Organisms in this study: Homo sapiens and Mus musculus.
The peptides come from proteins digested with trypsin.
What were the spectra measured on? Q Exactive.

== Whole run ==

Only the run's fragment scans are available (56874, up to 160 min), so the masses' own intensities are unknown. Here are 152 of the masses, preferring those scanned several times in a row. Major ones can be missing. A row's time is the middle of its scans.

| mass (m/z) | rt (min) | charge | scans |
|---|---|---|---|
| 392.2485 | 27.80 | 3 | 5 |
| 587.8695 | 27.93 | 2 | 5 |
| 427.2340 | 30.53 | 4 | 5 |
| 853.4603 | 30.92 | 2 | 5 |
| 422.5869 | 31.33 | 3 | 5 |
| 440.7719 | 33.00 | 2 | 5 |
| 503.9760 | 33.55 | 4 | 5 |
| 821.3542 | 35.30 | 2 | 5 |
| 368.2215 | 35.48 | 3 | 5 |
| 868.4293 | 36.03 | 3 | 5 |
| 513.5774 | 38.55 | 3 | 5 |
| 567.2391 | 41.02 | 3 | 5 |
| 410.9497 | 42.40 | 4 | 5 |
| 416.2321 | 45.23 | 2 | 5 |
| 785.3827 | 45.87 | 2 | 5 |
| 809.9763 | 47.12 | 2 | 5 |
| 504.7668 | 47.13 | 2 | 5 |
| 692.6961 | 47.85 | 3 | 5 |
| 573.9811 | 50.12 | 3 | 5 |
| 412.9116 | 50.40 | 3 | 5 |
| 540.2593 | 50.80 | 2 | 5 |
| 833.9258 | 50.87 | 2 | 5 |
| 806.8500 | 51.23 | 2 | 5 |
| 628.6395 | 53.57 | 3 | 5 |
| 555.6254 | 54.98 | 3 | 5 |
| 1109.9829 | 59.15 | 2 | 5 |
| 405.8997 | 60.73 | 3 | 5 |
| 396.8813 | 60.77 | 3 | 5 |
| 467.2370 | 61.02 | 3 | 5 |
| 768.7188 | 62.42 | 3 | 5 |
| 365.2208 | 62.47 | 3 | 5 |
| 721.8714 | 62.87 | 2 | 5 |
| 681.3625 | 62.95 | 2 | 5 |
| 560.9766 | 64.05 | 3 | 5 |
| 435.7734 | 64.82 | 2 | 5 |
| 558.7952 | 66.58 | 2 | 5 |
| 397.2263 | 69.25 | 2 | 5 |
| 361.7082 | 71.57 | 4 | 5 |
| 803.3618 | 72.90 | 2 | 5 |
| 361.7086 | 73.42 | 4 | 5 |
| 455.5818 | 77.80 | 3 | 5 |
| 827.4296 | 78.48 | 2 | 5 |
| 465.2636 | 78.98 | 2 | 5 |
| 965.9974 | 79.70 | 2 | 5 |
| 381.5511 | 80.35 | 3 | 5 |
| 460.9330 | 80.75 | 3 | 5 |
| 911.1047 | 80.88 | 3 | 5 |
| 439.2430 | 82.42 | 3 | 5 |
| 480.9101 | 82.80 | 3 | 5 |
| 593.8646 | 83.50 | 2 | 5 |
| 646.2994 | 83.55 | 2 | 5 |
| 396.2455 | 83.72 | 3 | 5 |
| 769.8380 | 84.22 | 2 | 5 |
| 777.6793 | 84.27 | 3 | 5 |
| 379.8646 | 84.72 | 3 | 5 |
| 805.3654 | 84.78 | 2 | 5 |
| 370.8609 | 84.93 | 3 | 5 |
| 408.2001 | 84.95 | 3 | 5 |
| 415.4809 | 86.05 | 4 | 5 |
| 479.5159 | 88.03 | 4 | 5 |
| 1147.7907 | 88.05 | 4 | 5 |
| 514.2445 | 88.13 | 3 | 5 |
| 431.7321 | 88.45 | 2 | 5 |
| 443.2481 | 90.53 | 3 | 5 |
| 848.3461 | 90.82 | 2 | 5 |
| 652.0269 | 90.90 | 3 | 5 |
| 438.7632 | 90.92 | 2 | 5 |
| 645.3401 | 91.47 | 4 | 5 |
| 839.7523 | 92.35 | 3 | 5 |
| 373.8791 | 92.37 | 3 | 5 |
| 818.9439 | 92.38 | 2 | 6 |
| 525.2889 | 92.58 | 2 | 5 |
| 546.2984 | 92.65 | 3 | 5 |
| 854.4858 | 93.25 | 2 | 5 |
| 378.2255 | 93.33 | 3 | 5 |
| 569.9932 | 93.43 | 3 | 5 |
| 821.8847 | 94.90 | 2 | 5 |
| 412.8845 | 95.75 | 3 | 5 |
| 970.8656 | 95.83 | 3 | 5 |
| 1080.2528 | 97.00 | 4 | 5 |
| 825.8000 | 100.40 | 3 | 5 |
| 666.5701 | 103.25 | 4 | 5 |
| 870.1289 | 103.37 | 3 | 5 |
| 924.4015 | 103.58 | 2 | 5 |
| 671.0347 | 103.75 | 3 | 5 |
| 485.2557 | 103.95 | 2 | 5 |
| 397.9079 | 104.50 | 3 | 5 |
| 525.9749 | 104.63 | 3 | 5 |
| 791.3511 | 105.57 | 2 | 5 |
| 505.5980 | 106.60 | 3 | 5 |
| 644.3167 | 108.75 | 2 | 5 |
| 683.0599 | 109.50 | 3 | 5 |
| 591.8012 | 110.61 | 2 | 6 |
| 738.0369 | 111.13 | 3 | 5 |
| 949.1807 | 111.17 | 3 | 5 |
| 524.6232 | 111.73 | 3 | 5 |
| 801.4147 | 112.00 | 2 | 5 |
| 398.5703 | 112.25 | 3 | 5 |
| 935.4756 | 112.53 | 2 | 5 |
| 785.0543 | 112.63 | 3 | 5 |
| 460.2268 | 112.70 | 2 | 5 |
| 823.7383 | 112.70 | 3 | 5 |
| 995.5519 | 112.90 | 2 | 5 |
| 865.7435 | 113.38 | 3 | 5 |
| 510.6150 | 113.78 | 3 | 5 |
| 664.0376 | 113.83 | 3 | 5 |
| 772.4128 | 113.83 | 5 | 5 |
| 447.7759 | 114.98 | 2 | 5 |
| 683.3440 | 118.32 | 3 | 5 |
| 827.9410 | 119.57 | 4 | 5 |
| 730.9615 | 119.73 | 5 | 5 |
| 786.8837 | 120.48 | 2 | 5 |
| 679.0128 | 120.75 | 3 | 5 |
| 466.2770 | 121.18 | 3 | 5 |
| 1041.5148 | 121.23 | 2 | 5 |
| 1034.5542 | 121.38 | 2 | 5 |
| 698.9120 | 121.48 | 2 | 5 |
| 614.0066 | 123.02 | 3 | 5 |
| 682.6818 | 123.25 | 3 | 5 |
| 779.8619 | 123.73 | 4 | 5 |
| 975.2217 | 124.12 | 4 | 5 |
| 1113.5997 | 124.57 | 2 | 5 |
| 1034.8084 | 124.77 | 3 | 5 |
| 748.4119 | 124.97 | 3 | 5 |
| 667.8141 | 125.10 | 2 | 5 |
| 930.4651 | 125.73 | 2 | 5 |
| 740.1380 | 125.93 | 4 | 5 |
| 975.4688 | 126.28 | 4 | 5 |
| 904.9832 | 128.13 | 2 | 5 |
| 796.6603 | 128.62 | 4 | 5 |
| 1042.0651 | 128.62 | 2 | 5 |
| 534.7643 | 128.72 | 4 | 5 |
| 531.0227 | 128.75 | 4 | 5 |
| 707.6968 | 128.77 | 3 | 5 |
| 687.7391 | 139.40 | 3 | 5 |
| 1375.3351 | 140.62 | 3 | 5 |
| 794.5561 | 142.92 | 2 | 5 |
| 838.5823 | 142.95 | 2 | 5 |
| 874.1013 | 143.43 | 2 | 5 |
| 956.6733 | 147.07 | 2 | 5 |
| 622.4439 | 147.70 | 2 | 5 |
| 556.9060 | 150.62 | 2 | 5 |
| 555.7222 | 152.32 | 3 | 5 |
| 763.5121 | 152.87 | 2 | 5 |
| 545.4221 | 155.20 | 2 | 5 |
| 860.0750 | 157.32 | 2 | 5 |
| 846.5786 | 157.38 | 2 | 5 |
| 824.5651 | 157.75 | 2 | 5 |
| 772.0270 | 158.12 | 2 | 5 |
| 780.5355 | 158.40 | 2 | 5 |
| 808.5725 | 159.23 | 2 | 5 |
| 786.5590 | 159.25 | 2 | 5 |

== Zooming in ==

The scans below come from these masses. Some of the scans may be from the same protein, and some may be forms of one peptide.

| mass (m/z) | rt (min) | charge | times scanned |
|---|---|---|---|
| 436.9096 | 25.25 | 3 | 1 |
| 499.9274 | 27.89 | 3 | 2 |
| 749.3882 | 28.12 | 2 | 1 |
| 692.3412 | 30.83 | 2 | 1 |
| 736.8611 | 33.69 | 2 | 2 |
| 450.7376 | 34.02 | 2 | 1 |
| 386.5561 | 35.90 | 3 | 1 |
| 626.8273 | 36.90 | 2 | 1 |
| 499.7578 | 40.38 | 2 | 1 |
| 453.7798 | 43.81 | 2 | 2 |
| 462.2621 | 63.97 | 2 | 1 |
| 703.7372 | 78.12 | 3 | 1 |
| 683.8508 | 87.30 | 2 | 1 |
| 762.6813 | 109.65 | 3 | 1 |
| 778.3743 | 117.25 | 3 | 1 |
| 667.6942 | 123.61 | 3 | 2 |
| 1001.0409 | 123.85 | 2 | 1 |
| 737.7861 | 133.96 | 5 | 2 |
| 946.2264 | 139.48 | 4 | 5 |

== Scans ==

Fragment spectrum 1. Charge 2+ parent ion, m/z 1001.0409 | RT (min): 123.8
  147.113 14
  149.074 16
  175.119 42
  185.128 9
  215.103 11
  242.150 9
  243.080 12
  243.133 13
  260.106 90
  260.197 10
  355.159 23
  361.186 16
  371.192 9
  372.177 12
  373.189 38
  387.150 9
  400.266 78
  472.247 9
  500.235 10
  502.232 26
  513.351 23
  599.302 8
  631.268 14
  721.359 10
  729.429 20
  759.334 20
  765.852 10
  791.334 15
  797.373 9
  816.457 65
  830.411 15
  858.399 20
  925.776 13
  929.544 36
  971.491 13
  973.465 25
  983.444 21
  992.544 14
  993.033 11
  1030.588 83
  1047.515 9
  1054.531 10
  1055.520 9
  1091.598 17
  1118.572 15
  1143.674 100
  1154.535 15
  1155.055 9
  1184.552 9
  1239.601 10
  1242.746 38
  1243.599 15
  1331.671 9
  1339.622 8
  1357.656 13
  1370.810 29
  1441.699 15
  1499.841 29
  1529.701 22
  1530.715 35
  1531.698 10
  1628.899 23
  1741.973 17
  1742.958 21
Fragment ions: {"175.119": "y1 +R", "400.266": "y3 +PK", "513.351": "y4 +I", "729.429": "y6 +SE", "816.457": "y7 +S", "929.544": "y8 +I", "1030.588": "y9 +T", "1143.674": "y10 +L", "1242.746": "y11 +V", "1370.810": "y12 +Q", "1499.841": "y13 +E", "1628.899": "y14 +E", "1741.973": "y15 +L", "260.106": "b2 +MQ", "373.189": "b3 +L", "502.232": "b4 +E", "631.268": "b5 +E", "759.334": "b6 +Q", "858.399": "b7 +V", "971.491": "b8 +L", "243.080": "b2-NH3", "1054.531": "b9-H2O", "1055.520": "b9-NH3", "830.411": "a7", "242.150": "internal QL", "243.133": "internal LE", "371.192": "internal QLE", "372.177": "internal LEE", "387.150": "internal EEQ", "500.235": "internal QLEE"}
Matches:
  MQLEEQVLTISSEIPKR, firm, 99%

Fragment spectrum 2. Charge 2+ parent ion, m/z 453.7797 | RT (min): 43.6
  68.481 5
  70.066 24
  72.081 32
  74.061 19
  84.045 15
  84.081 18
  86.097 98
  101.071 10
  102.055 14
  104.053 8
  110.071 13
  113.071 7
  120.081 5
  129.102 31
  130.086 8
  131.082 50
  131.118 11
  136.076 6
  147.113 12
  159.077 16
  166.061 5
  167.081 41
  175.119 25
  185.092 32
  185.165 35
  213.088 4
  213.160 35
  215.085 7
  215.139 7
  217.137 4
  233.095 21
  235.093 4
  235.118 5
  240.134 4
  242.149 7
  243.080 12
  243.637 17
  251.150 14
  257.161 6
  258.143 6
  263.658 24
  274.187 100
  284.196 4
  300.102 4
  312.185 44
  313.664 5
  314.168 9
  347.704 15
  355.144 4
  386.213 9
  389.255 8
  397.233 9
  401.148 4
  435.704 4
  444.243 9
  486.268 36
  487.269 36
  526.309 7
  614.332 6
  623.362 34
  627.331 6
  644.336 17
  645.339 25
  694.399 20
Fragment ions: {"175.119": "y1 +R", "526.309": "y4 +HLT", "263.658": "y4++", "623.362": "y5 +P", "312.185": "y5++", "694.399": "y6 +A", "347.704": "y6++", "213.160": "b2 +VL", "284.196": "b3 +A", "185.165": "a2", "70.066": "Imm-P", "72.081": "Imm-V", "74.061": "Imm-T", "86.097": "Imm-L/I", "110.071": "Imm-H"}
Matches:
  VLAPHLTR, firm, 99%

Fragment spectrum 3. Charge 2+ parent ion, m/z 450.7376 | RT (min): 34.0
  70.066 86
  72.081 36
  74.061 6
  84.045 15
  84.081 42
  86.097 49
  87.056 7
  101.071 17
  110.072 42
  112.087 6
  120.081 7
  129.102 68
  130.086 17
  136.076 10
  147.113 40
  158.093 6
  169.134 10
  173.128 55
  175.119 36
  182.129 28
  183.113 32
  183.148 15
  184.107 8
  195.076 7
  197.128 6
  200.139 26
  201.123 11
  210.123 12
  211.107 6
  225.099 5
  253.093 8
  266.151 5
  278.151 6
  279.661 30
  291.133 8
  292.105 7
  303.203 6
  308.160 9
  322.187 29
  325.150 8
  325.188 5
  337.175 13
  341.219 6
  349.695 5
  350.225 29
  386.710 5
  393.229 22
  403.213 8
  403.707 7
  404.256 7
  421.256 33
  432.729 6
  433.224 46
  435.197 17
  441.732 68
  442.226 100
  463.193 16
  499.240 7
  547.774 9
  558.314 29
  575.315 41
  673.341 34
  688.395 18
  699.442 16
Fragment ions: {"175.119": "y1 +R", "322.187": "y2 +F", "421.256": "y3 +V", "558.314": "y4 +H", "279.661": "y4++", "673.341": "y5 +D", "337.175": "y5++", "386.710": "y6++ +V", "158.093": "y1-NH3", "210.123": "b2-H2O", "211.107": "b2-NH3", "325.150": "b3-H2O", "463.193": "b4-NH3", "101.071": "a1", "200.139": "a2", "441.732": "p-H2O++", "442.226": "p-NH3++", "225.099": "internal DH-CO", "253.093": "internal DH", "72.081": "Imm-V", "84.045": "Imm-Q-NH3", "110.072": "Imm-H", "112.087": "Imm-R-NH3", "120.081": "Imm-F"}
Matches:
  QVDHVFR, firm, 99%
Looks chimeric with: NPIGNTGVK (2+, m/z 450.25): y1 147.113, y3 303.203, b3 325.188, y6 575.315, y7 688.395

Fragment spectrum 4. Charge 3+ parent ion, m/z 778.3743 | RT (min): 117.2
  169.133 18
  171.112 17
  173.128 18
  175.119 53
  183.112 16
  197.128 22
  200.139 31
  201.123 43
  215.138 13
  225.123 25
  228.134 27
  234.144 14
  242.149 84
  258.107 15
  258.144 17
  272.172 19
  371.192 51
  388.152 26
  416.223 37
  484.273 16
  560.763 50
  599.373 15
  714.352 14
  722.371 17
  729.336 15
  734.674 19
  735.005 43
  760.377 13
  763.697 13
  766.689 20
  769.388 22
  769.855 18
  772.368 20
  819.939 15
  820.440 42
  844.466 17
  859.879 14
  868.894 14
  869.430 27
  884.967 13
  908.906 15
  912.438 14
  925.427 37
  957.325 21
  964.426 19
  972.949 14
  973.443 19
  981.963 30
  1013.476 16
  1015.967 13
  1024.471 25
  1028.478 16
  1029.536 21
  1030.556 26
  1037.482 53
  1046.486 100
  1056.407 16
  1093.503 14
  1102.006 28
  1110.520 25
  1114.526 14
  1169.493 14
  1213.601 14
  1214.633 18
Fragment ions: {"912.438": "y7", "1013.476": "y8 +T", "1114.526": "y9 +T", "1213.601": "y10 +V", "868.894": "y14++", "925.427": "y15++ +I", "981.963": "y16++ +I", "1046.486": "y17++ +E", "1110.520": "y18++ +Q", "242.149": "b2 +IQ", "371.192": "b3 +E", "484.273": "b4 +I", "258.144": "y2-H2O", "859.879": "y14-H2O++", "972.949": "y16-H2O++", "973.443": "y16-NH3++", "1037.482": "y17-H2O++", "1102.006": "y18-NH3++", "225.123": "b2-NH3", "772.368": "p-H2O+++"}
Matches:
  IQEIIEQLDVTTSEYEKEK + a calcium ion in place of two protons (+37.947 Da) (site open), good, 90%

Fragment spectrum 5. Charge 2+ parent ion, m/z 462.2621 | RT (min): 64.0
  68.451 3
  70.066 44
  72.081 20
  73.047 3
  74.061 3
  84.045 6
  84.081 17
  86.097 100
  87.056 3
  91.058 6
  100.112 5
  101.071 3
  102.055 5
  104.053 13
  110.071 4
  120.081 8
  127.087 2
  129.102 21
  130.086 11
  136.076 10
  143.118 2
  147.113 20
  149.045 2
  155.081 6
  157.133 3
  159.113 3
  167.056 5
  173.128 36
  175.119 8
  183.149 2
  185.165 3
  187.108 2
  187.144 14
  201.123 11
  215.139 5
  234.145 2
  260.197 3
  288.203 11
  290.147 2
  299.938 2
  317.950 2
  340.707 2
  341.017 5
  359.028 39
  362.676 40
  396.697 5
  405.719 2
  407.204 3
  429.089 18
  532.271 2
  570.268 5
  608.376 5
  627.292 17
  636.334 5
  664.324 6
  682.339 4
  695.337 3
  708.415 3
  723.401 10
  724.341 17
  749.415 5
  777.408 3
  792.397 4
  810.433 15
Fragment ions: {"147.113": "y1 +K", "260.197": "y2 +L", "723.401": "y7", "810.433": "y8 +S", "405.719": "y8++", "201.123": "b2 +LS", "664.324": "b7", "777.408": "b8 +L", "129.102": "y1-H2O", "130.086": "y1-NH3", "173.128": "a2", "636.334": "a7", "749.415": "a8", "72.081": "Imm-V", "84.081": "Imm-K-NH3", "86.097": "Imm-L/I"}
Matches:
  LSDGVAVLK and a sodium ion in place of a proton (+21.982 Da), position not fixed by the fragments, good, 90%

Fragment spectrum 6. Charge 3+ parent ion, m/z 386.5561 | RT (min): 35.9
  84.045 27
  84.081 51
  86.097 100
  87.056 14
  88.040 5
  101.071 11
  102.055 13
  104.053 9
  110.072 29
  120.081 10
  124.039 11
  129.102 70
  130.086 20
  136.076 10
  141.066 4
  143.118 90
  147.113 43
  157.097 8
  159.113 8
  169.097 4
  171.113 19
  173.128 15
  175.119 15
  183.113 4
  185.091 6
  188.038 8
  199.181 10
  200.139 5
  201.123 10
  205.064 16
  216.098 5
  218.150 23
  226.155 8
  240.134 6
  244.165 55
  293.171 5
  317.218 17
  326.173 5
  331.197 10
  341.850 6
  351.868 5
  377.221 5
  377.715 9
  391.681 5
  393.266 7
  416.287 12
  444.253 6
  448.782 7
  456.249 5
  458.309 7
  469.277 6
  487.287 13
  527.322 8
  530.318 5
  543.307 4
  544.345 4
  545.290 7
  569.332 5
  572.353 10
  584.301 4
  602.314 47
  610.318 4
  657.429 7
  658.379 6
Fragment ions: {"147.113": "y1 +K", "218.150": "y2 +A", "317.218": "y3 +V", "159.113": "y3++", "416.287": "y4 +V", "544.345": "y5 +Q", "657.429": "y6 +L", "393.266": "y7++ +K", "129.102": "y1-H2O", "130.086": "y1-NH3", "200.139": "y2-H2O", "201.123": "y2-NH3", "527.322": "y5-NH3", "448.782": "y8-H2O++", "87.056": "a1", "216.098": "a2", "84.045": "Imm-E-H2O", "84.081": "Imm-K-NH3", "86.097": "Imm-L/I", "101.071": "Imm-Q", "102.055": "Imm-E"}
Matches:
  NEEKLQVVAK, firm, 99%

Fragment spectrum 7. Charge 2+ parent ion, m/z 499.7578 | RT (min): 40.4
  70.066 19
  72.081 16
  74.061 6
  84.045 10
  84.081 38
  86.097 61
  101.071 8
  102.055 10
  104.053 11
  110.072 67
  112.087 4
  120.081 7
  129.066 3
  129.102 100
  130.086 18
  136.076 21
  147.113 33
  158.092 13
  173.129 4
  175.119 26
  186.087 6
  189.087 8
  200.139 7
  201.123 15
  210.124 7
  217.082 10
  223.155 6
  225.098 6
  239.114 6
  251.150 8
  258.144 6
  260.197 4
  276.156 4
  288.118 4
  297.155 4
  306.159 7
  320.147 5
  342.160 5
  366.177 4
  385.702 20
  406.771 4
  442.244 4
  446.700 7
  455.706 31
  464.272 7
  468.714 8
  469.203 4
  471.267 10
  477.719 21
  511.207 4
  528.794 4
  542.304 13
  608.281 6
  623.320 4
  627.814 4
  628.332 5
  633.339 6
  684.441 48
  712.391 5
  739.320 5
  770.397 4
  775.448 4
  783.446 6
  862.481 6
Fragment ions: {"147.113": "y1 +K", "260.197": "y2 +I", "633.339": "y5 +NQM", "770.397": "y6 +H", "385.702": "y6++", "442.244": "y7++ +L", "366.177": "b3 +DLH", "608.281": "b5 +NQ", "739.320": "b6 +M", "129.102": "y1-H2O", "130.086": "y1-NH3", "201.123": "a2", "511.207": "internal HNQM", "84.045": "Imm-Q-NH3", "84.081": "Imm-K-NH3", "86.097": "Imm-L/I", "101.071": "Imm-Q", "104.053": "Imm-M", "110.072": "Imm-H"}
Matches:
  DLHNQMIK, firm, 99%
Looks chimeric with: SEAGLAGAPAR (2+, m/z 500.26): y1 175.119, b2 217.082, b3 288.118, y5 471.267, y6 542.304, y9 783.446

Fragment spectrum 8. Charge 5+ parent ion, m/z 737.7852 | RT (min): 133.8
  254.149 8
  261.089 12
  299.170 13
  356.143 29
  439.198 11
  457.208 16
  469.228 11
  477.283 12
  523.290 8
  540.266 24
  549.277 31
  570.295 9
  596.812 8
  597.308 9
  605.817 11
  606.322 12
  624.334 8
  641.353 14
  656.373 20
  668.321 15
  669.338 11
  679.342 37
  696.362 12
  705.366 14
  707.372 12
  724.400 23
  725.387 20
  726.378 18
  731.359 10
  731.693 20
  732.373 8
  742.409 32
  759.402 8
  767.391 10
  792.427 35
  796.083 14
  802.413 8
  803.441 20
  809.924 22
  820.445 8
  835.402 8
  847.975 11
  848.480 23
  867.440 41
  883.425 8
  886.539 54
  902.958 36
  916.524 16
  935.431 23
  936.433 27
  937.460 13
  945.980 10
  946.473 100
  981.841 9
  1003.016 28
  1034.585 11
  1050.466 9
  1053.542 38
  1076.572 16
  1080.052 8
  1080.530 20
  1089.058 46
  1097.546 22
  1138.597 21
Fragment ions: {"477.283": "y4", "679.342": "y6 +SD", "792.427": "y7 +I", "1076.572": "y10 +GNI", "809.924": "y15++", "867.440": "y16++ +N[+0.9840]", "902.958": "y17++ +A", "946.473": "y18++ +S", "1003.016": "y19++ +I", "1053.542": "y20++ +T", "1089.058": "y21++ +A", "726.378": "y21+++", "1138.597": "y22++ +V", "759.402": "y22+++", "981.841": "y28+++", "641.353": "b6", "742.409": "b7 +T", "1097.546": "b10 +PEE", "549.277": "b10++", "605.817": "b11++ +I", "705.366": "b13++ +AQ", "937.460": "y18-H2O++", "1080.052": "y21-H2O++", "523.290": "b5-NH3", "624.334": "b6-NH3", "724.400": "b7-H2O", "725.387": "b7-NH3", "1080.530": "b10-NH3", "540.266": "b10-H2O++", "596.812": "b11-H2O++", "597.308": "b11-NH3++", "696.362": "b13-H2O++", "299.170": "internal AQV", "356.143": "internal PEE", "469.228": "internal PEEI", "668.321": "internal PEEIAQ", "606.322": "b11++ isotope"}
Matches:
  QSKPVTTPEEIAQVATISAN[+0.9840]GDKEIGNIISDAMKK, good, 90%

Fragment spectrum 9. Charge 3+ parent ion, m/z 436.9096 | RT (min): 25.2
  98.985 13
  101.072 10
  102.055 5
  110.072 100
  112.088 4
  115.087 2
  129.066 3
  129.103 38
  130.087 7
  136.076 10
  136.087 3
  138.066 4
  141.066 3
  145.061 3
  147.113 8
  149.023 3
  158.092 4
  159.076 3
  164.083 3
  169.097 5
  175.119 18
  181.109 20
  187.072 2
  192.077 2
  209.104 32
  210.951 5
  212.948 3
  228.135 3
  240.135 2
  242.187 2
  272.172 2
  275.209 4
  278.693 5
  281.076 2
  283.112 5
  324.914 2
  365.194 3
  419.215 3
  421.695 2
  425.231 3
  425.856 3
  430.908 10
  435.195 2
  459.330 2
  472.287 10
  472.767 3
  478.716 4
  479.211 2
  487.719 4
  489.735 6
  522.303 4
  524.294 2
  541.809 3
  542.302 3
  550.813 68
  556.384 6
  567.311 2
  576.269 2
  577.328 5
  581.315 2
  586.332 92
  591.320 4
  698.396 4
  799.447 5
Fragment ions: {"175.119": "y1 +R", "472.287": "y4 +PIS", "472.767": "y8++", "522.303": "y9++ +V", "550.813": "y10++ +G", "586.332": "y11++ +A", "209.104": "b2 +HA", "365.194": "b4 +GV", "524.294": "b10++", "158.092": "y1-NH3", "228.135": "y4-NH3++", "698.396": "y6-NH3", "799.447": "y7-NH3", "541.809": "y10-H2O++", "542.302": "y10-NH3++", "577.328": "y11-H2O++", "181.109": "a2", "430.908": "p-H2O+++", "129.066": "internal AG", "101.072": "Imm-Q", "110.072": "Imm-H", "112.088": "Imm-R-NH3"}
Matches:
  HAGVQTSRPISR, firm, 99%

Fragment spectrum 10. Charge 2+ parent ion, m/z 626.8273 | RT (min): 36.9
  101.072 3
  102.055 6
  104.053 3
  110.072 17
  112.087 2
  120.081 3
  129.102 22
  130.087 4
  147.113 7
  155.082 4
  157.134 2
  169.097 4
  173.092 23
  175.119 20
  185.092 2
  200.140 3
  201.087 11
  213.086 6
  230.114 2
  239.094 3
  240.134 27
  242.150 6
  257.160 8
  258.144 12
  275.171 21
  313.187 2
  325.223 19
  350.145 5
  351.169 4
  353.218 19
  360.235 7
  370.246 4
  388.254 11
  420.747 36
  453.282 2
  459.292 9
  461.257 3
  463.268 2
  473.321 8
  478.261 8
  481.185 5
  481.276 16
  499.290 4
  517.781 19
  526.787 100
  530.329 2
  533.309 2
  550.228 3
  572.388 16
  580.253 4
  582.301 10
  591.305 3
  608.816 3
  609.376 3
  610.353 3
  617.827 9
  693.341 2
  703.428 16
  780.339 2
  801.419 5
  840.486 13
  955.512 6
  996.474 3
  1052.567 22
Fragment ions: {"175.119": "y1 +R", "360.235": "y3 +GK", "473.321": "y4 +L", "572.388": "y5 +V", "703.428": "y6 +M", "840.486": "y7 +H", "420.747": "y7++", "955.512": "y8 +D", "478.261": "y8++", "1052.567": "y9 +P", "526.787": "y9++", "591.305": "y10++ +E", "201.087": "b2 +AE", "550.228": "b5 +PDH", "780.339": "b7 +MV", "517.781": "y9-H2O++", "582.301": "y10-H2O++", "173.092": "a2", "617.827": "p-H2O++", "185.092": "internal PD-CO", "213.086": "internal PD", "350.145": "internal PDH", "481.185": "internal PDHM", "580.253": "internal PDHMV", "693.341": "internal PDHMVL", "102.055": "Imm-E", "104.053": "Imm-M", "110.072": "Imm-H", "112.087": "Imm-R-NH3"}
Matches:
  AEPDHMVLGKR, firm, 99%

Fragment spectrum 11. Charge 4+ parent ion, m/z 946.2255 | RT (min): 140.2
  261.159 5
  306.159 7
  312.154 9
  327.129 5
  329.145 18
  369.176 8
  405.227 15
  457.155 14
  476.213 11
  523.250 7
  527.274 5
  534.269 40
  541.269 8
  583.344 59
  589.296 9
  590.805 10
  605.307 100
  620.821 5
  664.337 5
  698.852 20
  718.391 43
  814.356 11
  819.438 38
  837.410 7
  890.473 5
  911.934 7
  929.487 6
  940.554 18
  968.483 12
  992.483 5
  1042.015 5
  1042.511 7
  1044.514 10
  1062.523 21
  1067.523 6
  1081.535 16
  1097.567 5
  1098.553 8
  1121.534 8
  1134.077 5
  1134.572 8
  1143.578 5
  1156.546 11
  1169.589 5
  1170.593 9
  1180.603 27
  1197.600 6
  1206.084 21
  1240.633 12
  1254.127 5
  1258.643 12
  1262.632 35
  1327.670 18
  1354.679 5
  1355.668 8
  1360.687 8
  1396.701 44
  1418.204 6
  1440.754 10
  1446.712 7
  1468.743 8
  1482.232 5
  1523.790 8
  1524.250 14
Fragment ions: no assignments
Matches: none found

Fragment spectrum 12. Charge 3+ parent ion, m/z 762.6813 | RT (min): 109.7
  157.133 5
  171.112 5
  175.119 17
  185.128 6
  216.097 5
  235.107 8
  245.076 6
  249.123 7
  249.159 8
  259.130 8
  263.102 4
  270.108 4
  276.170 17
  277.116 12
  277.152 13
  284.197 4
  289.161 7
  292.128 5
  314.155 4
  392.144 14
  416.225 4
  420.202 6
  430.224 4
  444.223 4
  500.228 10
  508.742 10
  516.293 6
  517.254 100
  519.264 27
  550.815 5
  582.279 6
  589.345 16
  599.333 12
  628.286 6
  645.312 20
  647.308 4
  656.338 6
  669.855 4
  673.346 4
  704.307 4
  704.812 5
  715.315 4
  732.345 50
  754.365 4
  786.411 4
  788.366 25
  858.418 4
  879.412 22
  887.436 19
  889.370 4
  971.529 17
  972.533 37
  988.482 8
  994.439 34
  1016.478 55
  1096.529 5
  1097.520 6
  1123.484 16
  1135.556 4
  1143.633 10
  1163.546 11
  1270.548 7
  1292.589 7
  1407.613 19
Fragment ions: {"175.119": "y1 +R", "289.161": "y2 +N", "420.202": "y3 +M", "517.254": "y4 +P", "259.130": "y4++", "645.312": "y5 +Q", "732.345": "y6 +S", "879.412": "y7 +F", "994.439": "y8 +D", "1123.484": "y9 +E", "1270.548": "y10 +F", "292.128": "b3 +SGF", "519.264": "b5 +AR", "673.346": "b7 +PG", "788.366": "b8 +D", "887.436": "b9 +V", "444.223": "b9++", "1016.478": "b10 +E", "508.742": "b10++", "1163.546": "b11 +F", "582.279": "b11++", "1292.589": "b12 +E", "1407.613": "b13 +D", "704.307": "b13++", "500.228": "y4-NH3", "628.286": "y5-NH3", "715.315": "y6-NH3", "988.482": "a10", "1135.556": "a11", "216.097": "internal SQ", "235.107": "internal FS", "245.076": "internal ED", "249.123": "internal EF-CO", "263.102": "internal DF", "270.108": "internal PGD", "277.116": "internal EF", "392.144": "internal FED", "704.812": "b13++ isotope"}
Matches:
  SGFARPGDVEFEDFSQPMNR, firm, 99%

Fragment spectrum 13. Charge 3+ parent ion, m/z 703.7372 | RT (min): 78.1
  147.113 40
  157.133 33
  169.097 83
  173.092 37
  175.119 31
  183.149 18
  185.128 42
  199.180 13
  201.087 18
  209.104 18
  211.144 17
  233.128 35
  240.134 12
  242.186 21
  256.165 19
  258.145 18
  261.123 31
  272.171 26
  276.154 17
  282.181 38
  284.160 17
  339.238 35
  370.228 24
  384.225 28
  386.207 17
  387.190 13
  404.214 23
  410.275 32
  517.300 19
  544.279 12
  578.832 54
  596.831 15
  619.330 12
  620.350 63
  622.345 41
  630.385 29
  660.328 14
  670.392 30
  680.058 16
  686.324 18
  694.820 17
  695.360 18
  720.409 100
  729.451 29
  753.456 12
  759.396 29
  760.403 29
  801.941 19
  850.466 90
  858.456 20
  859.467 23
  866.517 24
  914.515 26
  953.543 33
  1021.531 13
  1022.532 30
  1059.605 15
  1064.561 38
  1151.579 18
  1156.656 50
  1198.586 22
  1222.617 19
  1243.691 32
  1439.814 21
Fragment ions: {"147.113": "y1 +K", "276.154": "y2 +E", "404.214": "y3 +Q", "517.300": "y4 +I", "630.385": "y5 +L", "729.451": "y6 +V", "1059.605": "y9 +SDK", "1156.656": "y10 +P", "578.832": "y10++", "1243.691": "y11 +S", "622.345": "y11++", "1439.814": "y13 +PV", "720.409": "y13++", "801.941": "y14++ +Y", "850.466": "y15++ +P", "914.515": "y16++ +K", "680.058": "y18+++ +PL", "169.097": "b2 +AP", "282.181": "b3 +L", "410.275": "b4 +K", "670.392": "b6 +PY", "384.225": "b7++ +P", "866.517": "b8 +V", "953.543": "b9 +S", "258.145": "y2-H2O", "386.207": "y3-H2O", "387.190": "y3-NH3", "183.149": "internal PL-CO", "211.144": "internal PL", "233.128": "internal PY-CO", "242.186": "internal LK", "261.123": "internal PY", "284.160": "internal PVS", "339.238": "internal PLK", "544.279": "internal PYPVS"}
Matches:
  APLKPYPVSPSDKVLIQEK, firm, 99%
Looks chimeric with: ALAEYVVQQEGAK (2+, m/z 703.37): b2 185.128, b3 256.165, y6 660.328, y7 759.396, y9 1021.531

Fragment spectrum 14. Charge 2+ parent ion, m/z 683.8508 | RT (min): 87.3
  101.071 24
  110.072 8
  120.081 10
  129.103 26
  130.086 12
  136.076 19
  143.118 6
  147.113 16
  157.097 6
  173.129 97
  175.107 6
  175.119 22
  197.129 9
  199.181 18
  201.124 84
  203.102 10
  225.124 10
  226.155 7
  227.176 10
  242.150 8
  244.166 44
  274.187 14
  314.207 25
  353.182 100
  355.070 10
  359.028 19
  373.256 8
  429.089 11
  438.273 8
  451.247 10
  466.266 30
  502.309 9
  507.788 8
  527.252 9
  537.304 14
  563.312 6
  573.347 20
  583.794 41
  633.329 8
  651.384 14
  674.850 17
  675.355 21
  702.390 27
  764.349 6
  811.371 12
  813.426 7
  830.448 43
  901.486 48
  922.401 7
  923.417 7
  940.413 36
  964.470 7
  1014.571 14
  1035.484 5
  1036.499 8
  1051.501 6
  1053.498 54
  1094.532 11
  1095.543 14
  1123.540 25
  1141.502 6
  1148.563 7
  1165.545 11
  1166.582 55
Fragment ions: {"147.113": "y1 +K", "244.166": "y2 +P", "940.413": "y8", "1053.498": "y9 +I", "527.252": "y9++", "1166.582": "y10 +I", "583.794": "y10++", "633.329": "y11++ +V", "201.124": "b2 +TV", "314.207": "b3 +I", "1036.499": "b9", "1123.540": "b10 +S", "129.103": "y1-H2O", "130.086": "y1-NH3", "226.155": "y2-H2O", "922.401": "y8-H2O", "1035.484": "y9-H2O", "1148.563": "y10-H2O", "173.129": "a2", "1095.543": "a10", "674.850": "p-H2O++", "199.181": "internal II-CO", "227.176": "internal II", "101.071": "Imm-Q", "675.355": "p-H2O++ isotope"}
Matches:
  TVIIEQSWGSPK with a sodium ion in place of a proton (+21.982 Da); the site is not settled, good, 90%

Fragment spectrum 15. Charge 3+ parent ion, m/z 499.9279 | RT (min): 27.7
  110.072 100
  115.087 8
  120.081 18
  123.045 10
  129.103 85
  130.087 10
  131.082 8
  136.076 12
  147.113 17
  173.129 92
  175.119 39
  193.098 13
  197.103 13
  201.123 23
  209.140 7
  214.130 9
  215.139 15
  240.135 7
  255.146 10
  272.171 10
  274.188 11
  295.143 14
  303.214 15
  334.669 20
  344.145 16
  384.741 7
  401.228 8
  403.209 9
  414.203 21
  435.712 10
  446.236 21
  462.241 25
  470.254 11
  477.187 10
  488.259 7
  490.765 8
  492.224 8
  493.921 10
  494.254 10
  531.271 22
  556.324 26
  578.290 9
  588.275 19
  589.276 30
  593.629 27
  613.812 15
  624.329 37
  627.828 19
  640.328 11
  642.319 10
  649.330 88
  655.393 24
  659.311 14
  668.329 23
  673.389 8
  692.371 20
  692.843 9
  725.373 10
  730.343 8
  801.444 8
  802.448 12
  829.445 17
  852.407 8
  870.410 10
Fragment ions: {"175.119": "y1 +R", "446.236": "y4 +PSS", "802.448": "y7 +EKV", "470.254": "y8++ +H", "578.290": "y10++ +ES", "613.812": "y11++ +A", "649.330": "y12++ +A", "201.123": "b2 +TV", "655.393": "y6-H2O", "640.328": "y12-H2O++", "173.129": "a2", "493.921": "p-H2O+++", "494.254": "p-NH3+++", "110.072": "Imm-H"}
Matches:
  TVAAESHEKVPSSR, firm, 99%

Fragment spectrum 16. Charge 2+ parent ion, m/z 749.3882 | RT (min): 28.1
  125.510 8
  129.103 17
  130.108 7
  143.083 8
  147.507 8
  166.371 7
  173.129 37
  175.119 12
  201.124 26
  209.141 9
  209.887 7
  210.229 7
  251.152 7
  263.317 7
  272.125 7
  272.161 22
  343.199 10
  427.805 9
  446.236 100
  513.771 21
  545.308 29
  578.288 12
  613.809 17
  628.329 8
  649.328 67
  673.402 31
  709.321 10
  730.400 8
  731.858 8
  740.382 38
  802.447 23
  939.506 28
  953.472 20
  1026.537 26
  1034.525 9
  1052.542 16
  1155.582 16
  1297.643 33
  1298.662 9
The same neutral mass as scan 15, at another charge and at about the same time. Shared peaks include that scan's b2, y1, y4, y7, y10++, y11++ and y12++.
Fragment ions: {"175.119": "y1 +R", "446.236": "y4 +PSS", "545.308": "y5 +V", "673.402": "y6 +K", "802.447": "y7 +E", "939.506": "y8 +H", "1026.537": "y9 +S", "513.771": "y9++", "1155.582": "y10 +E", "578.288": "y10++", "613.809": "y11++ +A", "1297.643": "y12 +A", "649.328": "y12++", "201.124": "b2 +TV", "272.161": "b3 +A", "343.199": "b4 +A", "953.472": "b9", "1052.542": "b10 +V", "1034.525": "b10-H2O", "173.129": "a2", "740.382": "p-H2O++", "143.083": "internal AA", "272.125": "internal AAE"}
Matches:
  TVAAESHEKVPSSR, firm, 99%

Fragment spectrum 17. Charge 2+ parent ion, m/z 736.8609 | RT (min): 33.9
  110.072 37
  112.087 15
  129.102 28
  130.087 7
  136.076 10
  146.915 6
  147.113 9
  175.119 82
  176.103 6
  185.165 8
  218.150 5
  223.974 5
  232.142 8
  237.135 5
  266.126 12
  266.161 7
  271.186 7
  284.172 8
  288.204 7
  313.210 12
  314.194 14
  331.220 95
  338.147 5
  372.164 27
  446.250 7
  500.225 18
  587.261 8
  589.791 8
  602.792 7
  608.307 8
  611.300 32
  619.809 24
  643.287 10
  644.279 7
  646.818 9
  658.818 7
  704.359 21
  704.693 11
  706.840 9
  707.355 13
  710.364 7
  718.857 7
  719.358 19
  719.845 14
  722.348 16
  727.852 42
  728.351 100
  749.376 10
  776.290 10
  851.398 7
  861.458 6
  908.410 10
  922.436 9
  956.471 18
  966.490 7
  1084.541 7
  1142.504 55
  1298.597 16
Fragment ions: {"175.119": "y1 +R", "331.220": "y2 +R", "446.250": "y3 +D", "619.809": "y10++", "372.164": "b3 +YAH", "500.225": "b4 +Q", "587.261": "b5 +S", "644.279": "b6 +G", "1142.504": "b10", "1298.597": "b11 +R", "313.210": "y2-H2O", "314.194": "y2-NH3", "956.471": "y8-NH3", "1084.541": "y9-NH3", "611.300": "y10-NH3++", "646.818": "y11-NH3++", "727.852": "p-H2O++", "728.351": "p-NH3++", "237.135": "internal HV", "266.126": "internal HQ", "110.072": "Imm-H", "112.087": "Imm-R-NH3", "136.076": "Imm-Y"}
Matches:
  YAHQSGFHVDRR, firm, 99%

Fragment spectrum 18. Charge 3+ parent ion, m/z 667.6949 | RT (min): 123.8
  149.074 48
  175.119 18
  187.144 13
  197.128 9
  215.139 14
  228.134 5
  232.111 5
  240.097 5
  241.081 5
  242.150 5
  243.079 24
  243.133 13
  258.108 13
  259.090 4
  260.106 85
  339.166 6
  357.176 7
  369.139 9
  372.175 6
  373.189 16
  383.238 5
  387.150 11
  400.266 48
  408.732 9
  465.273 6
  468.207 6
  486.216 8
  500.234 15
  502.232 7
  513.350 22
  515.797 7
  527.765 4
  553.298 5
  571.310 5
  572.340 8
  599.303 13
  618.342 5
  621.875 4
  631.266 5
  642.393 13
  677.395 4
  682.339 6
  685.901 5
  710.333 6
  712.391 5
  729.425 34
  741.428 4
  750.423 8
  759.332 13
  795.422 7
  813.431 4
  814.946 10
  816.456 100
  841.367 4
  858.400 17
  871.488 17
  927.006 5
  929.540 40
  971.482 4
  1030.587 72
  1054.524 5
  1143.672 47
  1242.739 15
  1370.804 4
Same neutral mass as scan 1, in a different charge state and at about the same time. Recurring here: that scan's y4, y6, y7, y8, y9, y10, y11 and y12.
Fragment ions: {"175.119": "y1 +R", "400.266": "y3 +PK", "513.350": "y4 +I", "642.393": "y5 +E", "729.425": "y6 +S", "816.456": "y7 +S", "408.732": "y7++", "929.540": "y8 +I", "465.273": "y8++", "1030.587": "y9 +T", "515.797": "y9++", "1143.672": "y10 +L", "572.340": "y10++", "1242.739": "y11 +V", "621.875": "y11++", "1370.804": "y12 +Q", "685.901": "y12++", "750.423": "y13++ +E", "814.946": "y14++ +E", "871.488": "y15++ +L", "260.106": "b2 +MQ", "373.189": "b3 +L", "502.232": "b4 +E", "759.332": "b6 +EQ", "858.400": "b7 +V", "971.482": "b8 +L", "383.238": "y3-NH3", "712.391": "y6-NH3", "677.395": "y12-NH3++", "927.006": "y16-NH3++", "243.079": "b2-NH3", "841.367": "b7-NH3", "1054.524": "b9-H2O", "232.111": "a2", "187.144": "internal LT-CO", "197.128": "internal LT-H2O", "215.139": "internal LT", "228.134": "internal QV", "240.097": "internal EQ-H2O", "241.081": "internal EE-H2O", "242.150": "internal QL", "243.133": "internal LE", "258.108": "internal EQ", "259.090": "internal EE", "339.166": "internal EQV-H2O", "357.176": "internal EQV", "369.139": "internal EEQ-H2O", "372.175": "internal LEE", "387.150": "internal EEQ", "486.216": "internal EEQV", "500.234": "internal QLEE"}
Matches:
  MQLEEQVLTISSEIPKR, firm, 99%

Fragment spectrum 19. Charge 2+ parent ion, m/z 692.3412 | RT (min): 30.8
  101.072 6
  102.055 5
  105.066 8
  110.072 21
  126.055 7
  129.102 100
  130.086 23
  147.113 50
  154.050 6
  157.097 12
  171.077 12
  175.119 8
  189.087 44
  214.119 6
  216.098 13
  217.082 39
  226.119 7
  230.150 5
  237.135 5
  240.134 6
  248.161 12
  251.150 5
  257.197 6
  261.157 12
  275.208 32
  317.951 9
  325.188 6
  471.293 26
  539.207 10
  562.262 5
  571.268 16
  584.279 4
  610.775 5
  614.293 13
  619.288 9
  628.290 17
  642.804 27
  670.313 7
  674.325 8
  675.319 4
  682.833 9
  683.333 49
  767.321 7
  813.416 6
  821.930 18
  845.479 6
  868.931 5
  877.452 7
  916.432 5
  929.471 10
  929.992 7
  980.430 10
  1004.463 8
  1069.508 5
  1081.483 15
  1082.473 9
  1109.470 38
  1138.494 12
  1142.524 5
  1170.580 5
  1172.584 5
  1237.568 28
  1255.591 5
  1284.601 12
Fragment ions: {"147.113": "y1 +K", "275.208": "y2 +K", "845.479": "y7", "1069.508": "y9 +SD[+21.9819]", "614.293": "y11++ +GT", "1284.601": "y12 +G", "642.804": "y12++", "157.097": "b2 +VG", "214.119": "b3 +G", "539.207": "b6 +TSD[+21.9819]", "767.321": "b8 +VE", "980.430": "b10 +VN", "1109.470": "b11 +E", "1237.568": "b12 +K", "619.288": "b12++", "130.086": "y1-NH3", "257.197": "y2-H2O", "610.775": "b12-NH3++", "129.102": "a2", "1081.483": "a11", "683.333": "p-H2O++", "171.077": "internal TS-H2O", "189.087": "internal TS", "216.098": "internal GGT", "102.055": "Imm-E"}
Matches:
  VGGTSDVEVNEKK and a sodium ion in place of a proton (+21.982 Da), position not fixed by the fragments, good, 90%

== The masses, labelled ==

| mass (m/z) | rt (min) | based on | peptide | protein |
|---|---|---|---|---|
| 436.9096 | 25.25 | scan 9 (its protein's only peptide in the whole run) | HAGVQTSRPISR | CDR2L (rests on one peptide) |
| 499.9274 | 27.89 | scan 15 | TVAAESHEKVPSSR | MYO9B |
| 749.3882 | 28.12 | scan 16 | TVAAESHEKVPSSR | MYO9B |
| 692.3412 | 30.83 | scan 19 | VGGTSDVEVNEKK + a sodium ion in place of a proton (+21.982 Da) (site open) | HSPD1 |
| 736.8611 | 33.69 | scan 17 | YAHQSGFHVDRR | IARS1 |
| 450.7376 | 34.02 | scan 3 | QVDHVFR | RINT1 |
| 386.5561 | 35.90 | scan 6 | NEEKLQVVAK | HSDL1 |
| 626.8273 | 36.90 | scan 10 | AEPDHMVLGKR | IARS1 |
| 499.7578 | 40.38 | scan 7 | DLHNQMIK | MYO9B |
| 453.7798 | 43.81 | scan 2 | VLAPHLTR | HSPD1 |
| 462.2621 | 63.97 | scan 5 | LSDGVAVLK + a sodium ion in place of a proton (+21.982 Da) (site open) | HSPD1 |
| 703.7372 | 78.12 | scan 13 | APLKPYPVSPSDKVLIQEK | IARS1 |
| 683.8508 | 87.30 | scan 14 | TVIIEQSWGSPK with a sodium ion in place of a proton (+21.982 Da); the site is not settled | HSPD1 |
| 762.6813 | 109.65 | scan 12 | SGFARPGDVEFEDFSQPMNR | TRIP10 |
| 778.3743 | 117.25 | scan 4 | IQEIIEQLDVTTSEYEKEK plus a calcium ion in place of two protons (+37.947 Da), site not determined | HSPD1 |
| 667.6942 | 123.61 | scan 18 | MQLEEQVLTISSEIPKR | RINT1 |
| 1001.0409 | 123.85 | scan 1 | MQLEEQVLTISSEIPKR | RINT1 |
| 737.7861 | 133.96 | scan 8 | QSKPVTTPEEIAQVATISAN[+0.9840]GDKEIGNIISDAMKK | HSPD1 |
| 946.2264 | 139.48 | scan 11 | unknown | - |

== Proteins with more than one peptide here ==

- Scans 1, 3 and 18: 2 peptides of RAD50-interacting protein 1 (RINT1, Q6NUQ1). These scans cover residues 86-102 and 610-616 of its 792 residues.
- Scans 2, 4, 5, 8, 14 and 19: 6 peptides of 60 kDa heat shock protein, mitochondrial (HSPD1, P10809). These scans cover residues 17-24, 61-72, 158-192, 371-389 and 397-418 of its 573 residues.
- Scans 7, 15 and 16: 2 peptides of Unconventional myosin-IXb (MYO9B, Q13459). These scans cover residues 741-748 and 1132-1145 of its 2157 residues.
- Scans 10, 13 and 17: 3 peptides of Isoleucine--tRNA ligase, cytoplasmic (IARS1, P41252). These scans cover residues 71-82, 894-904 and 1039-1057 of its 1262 residues.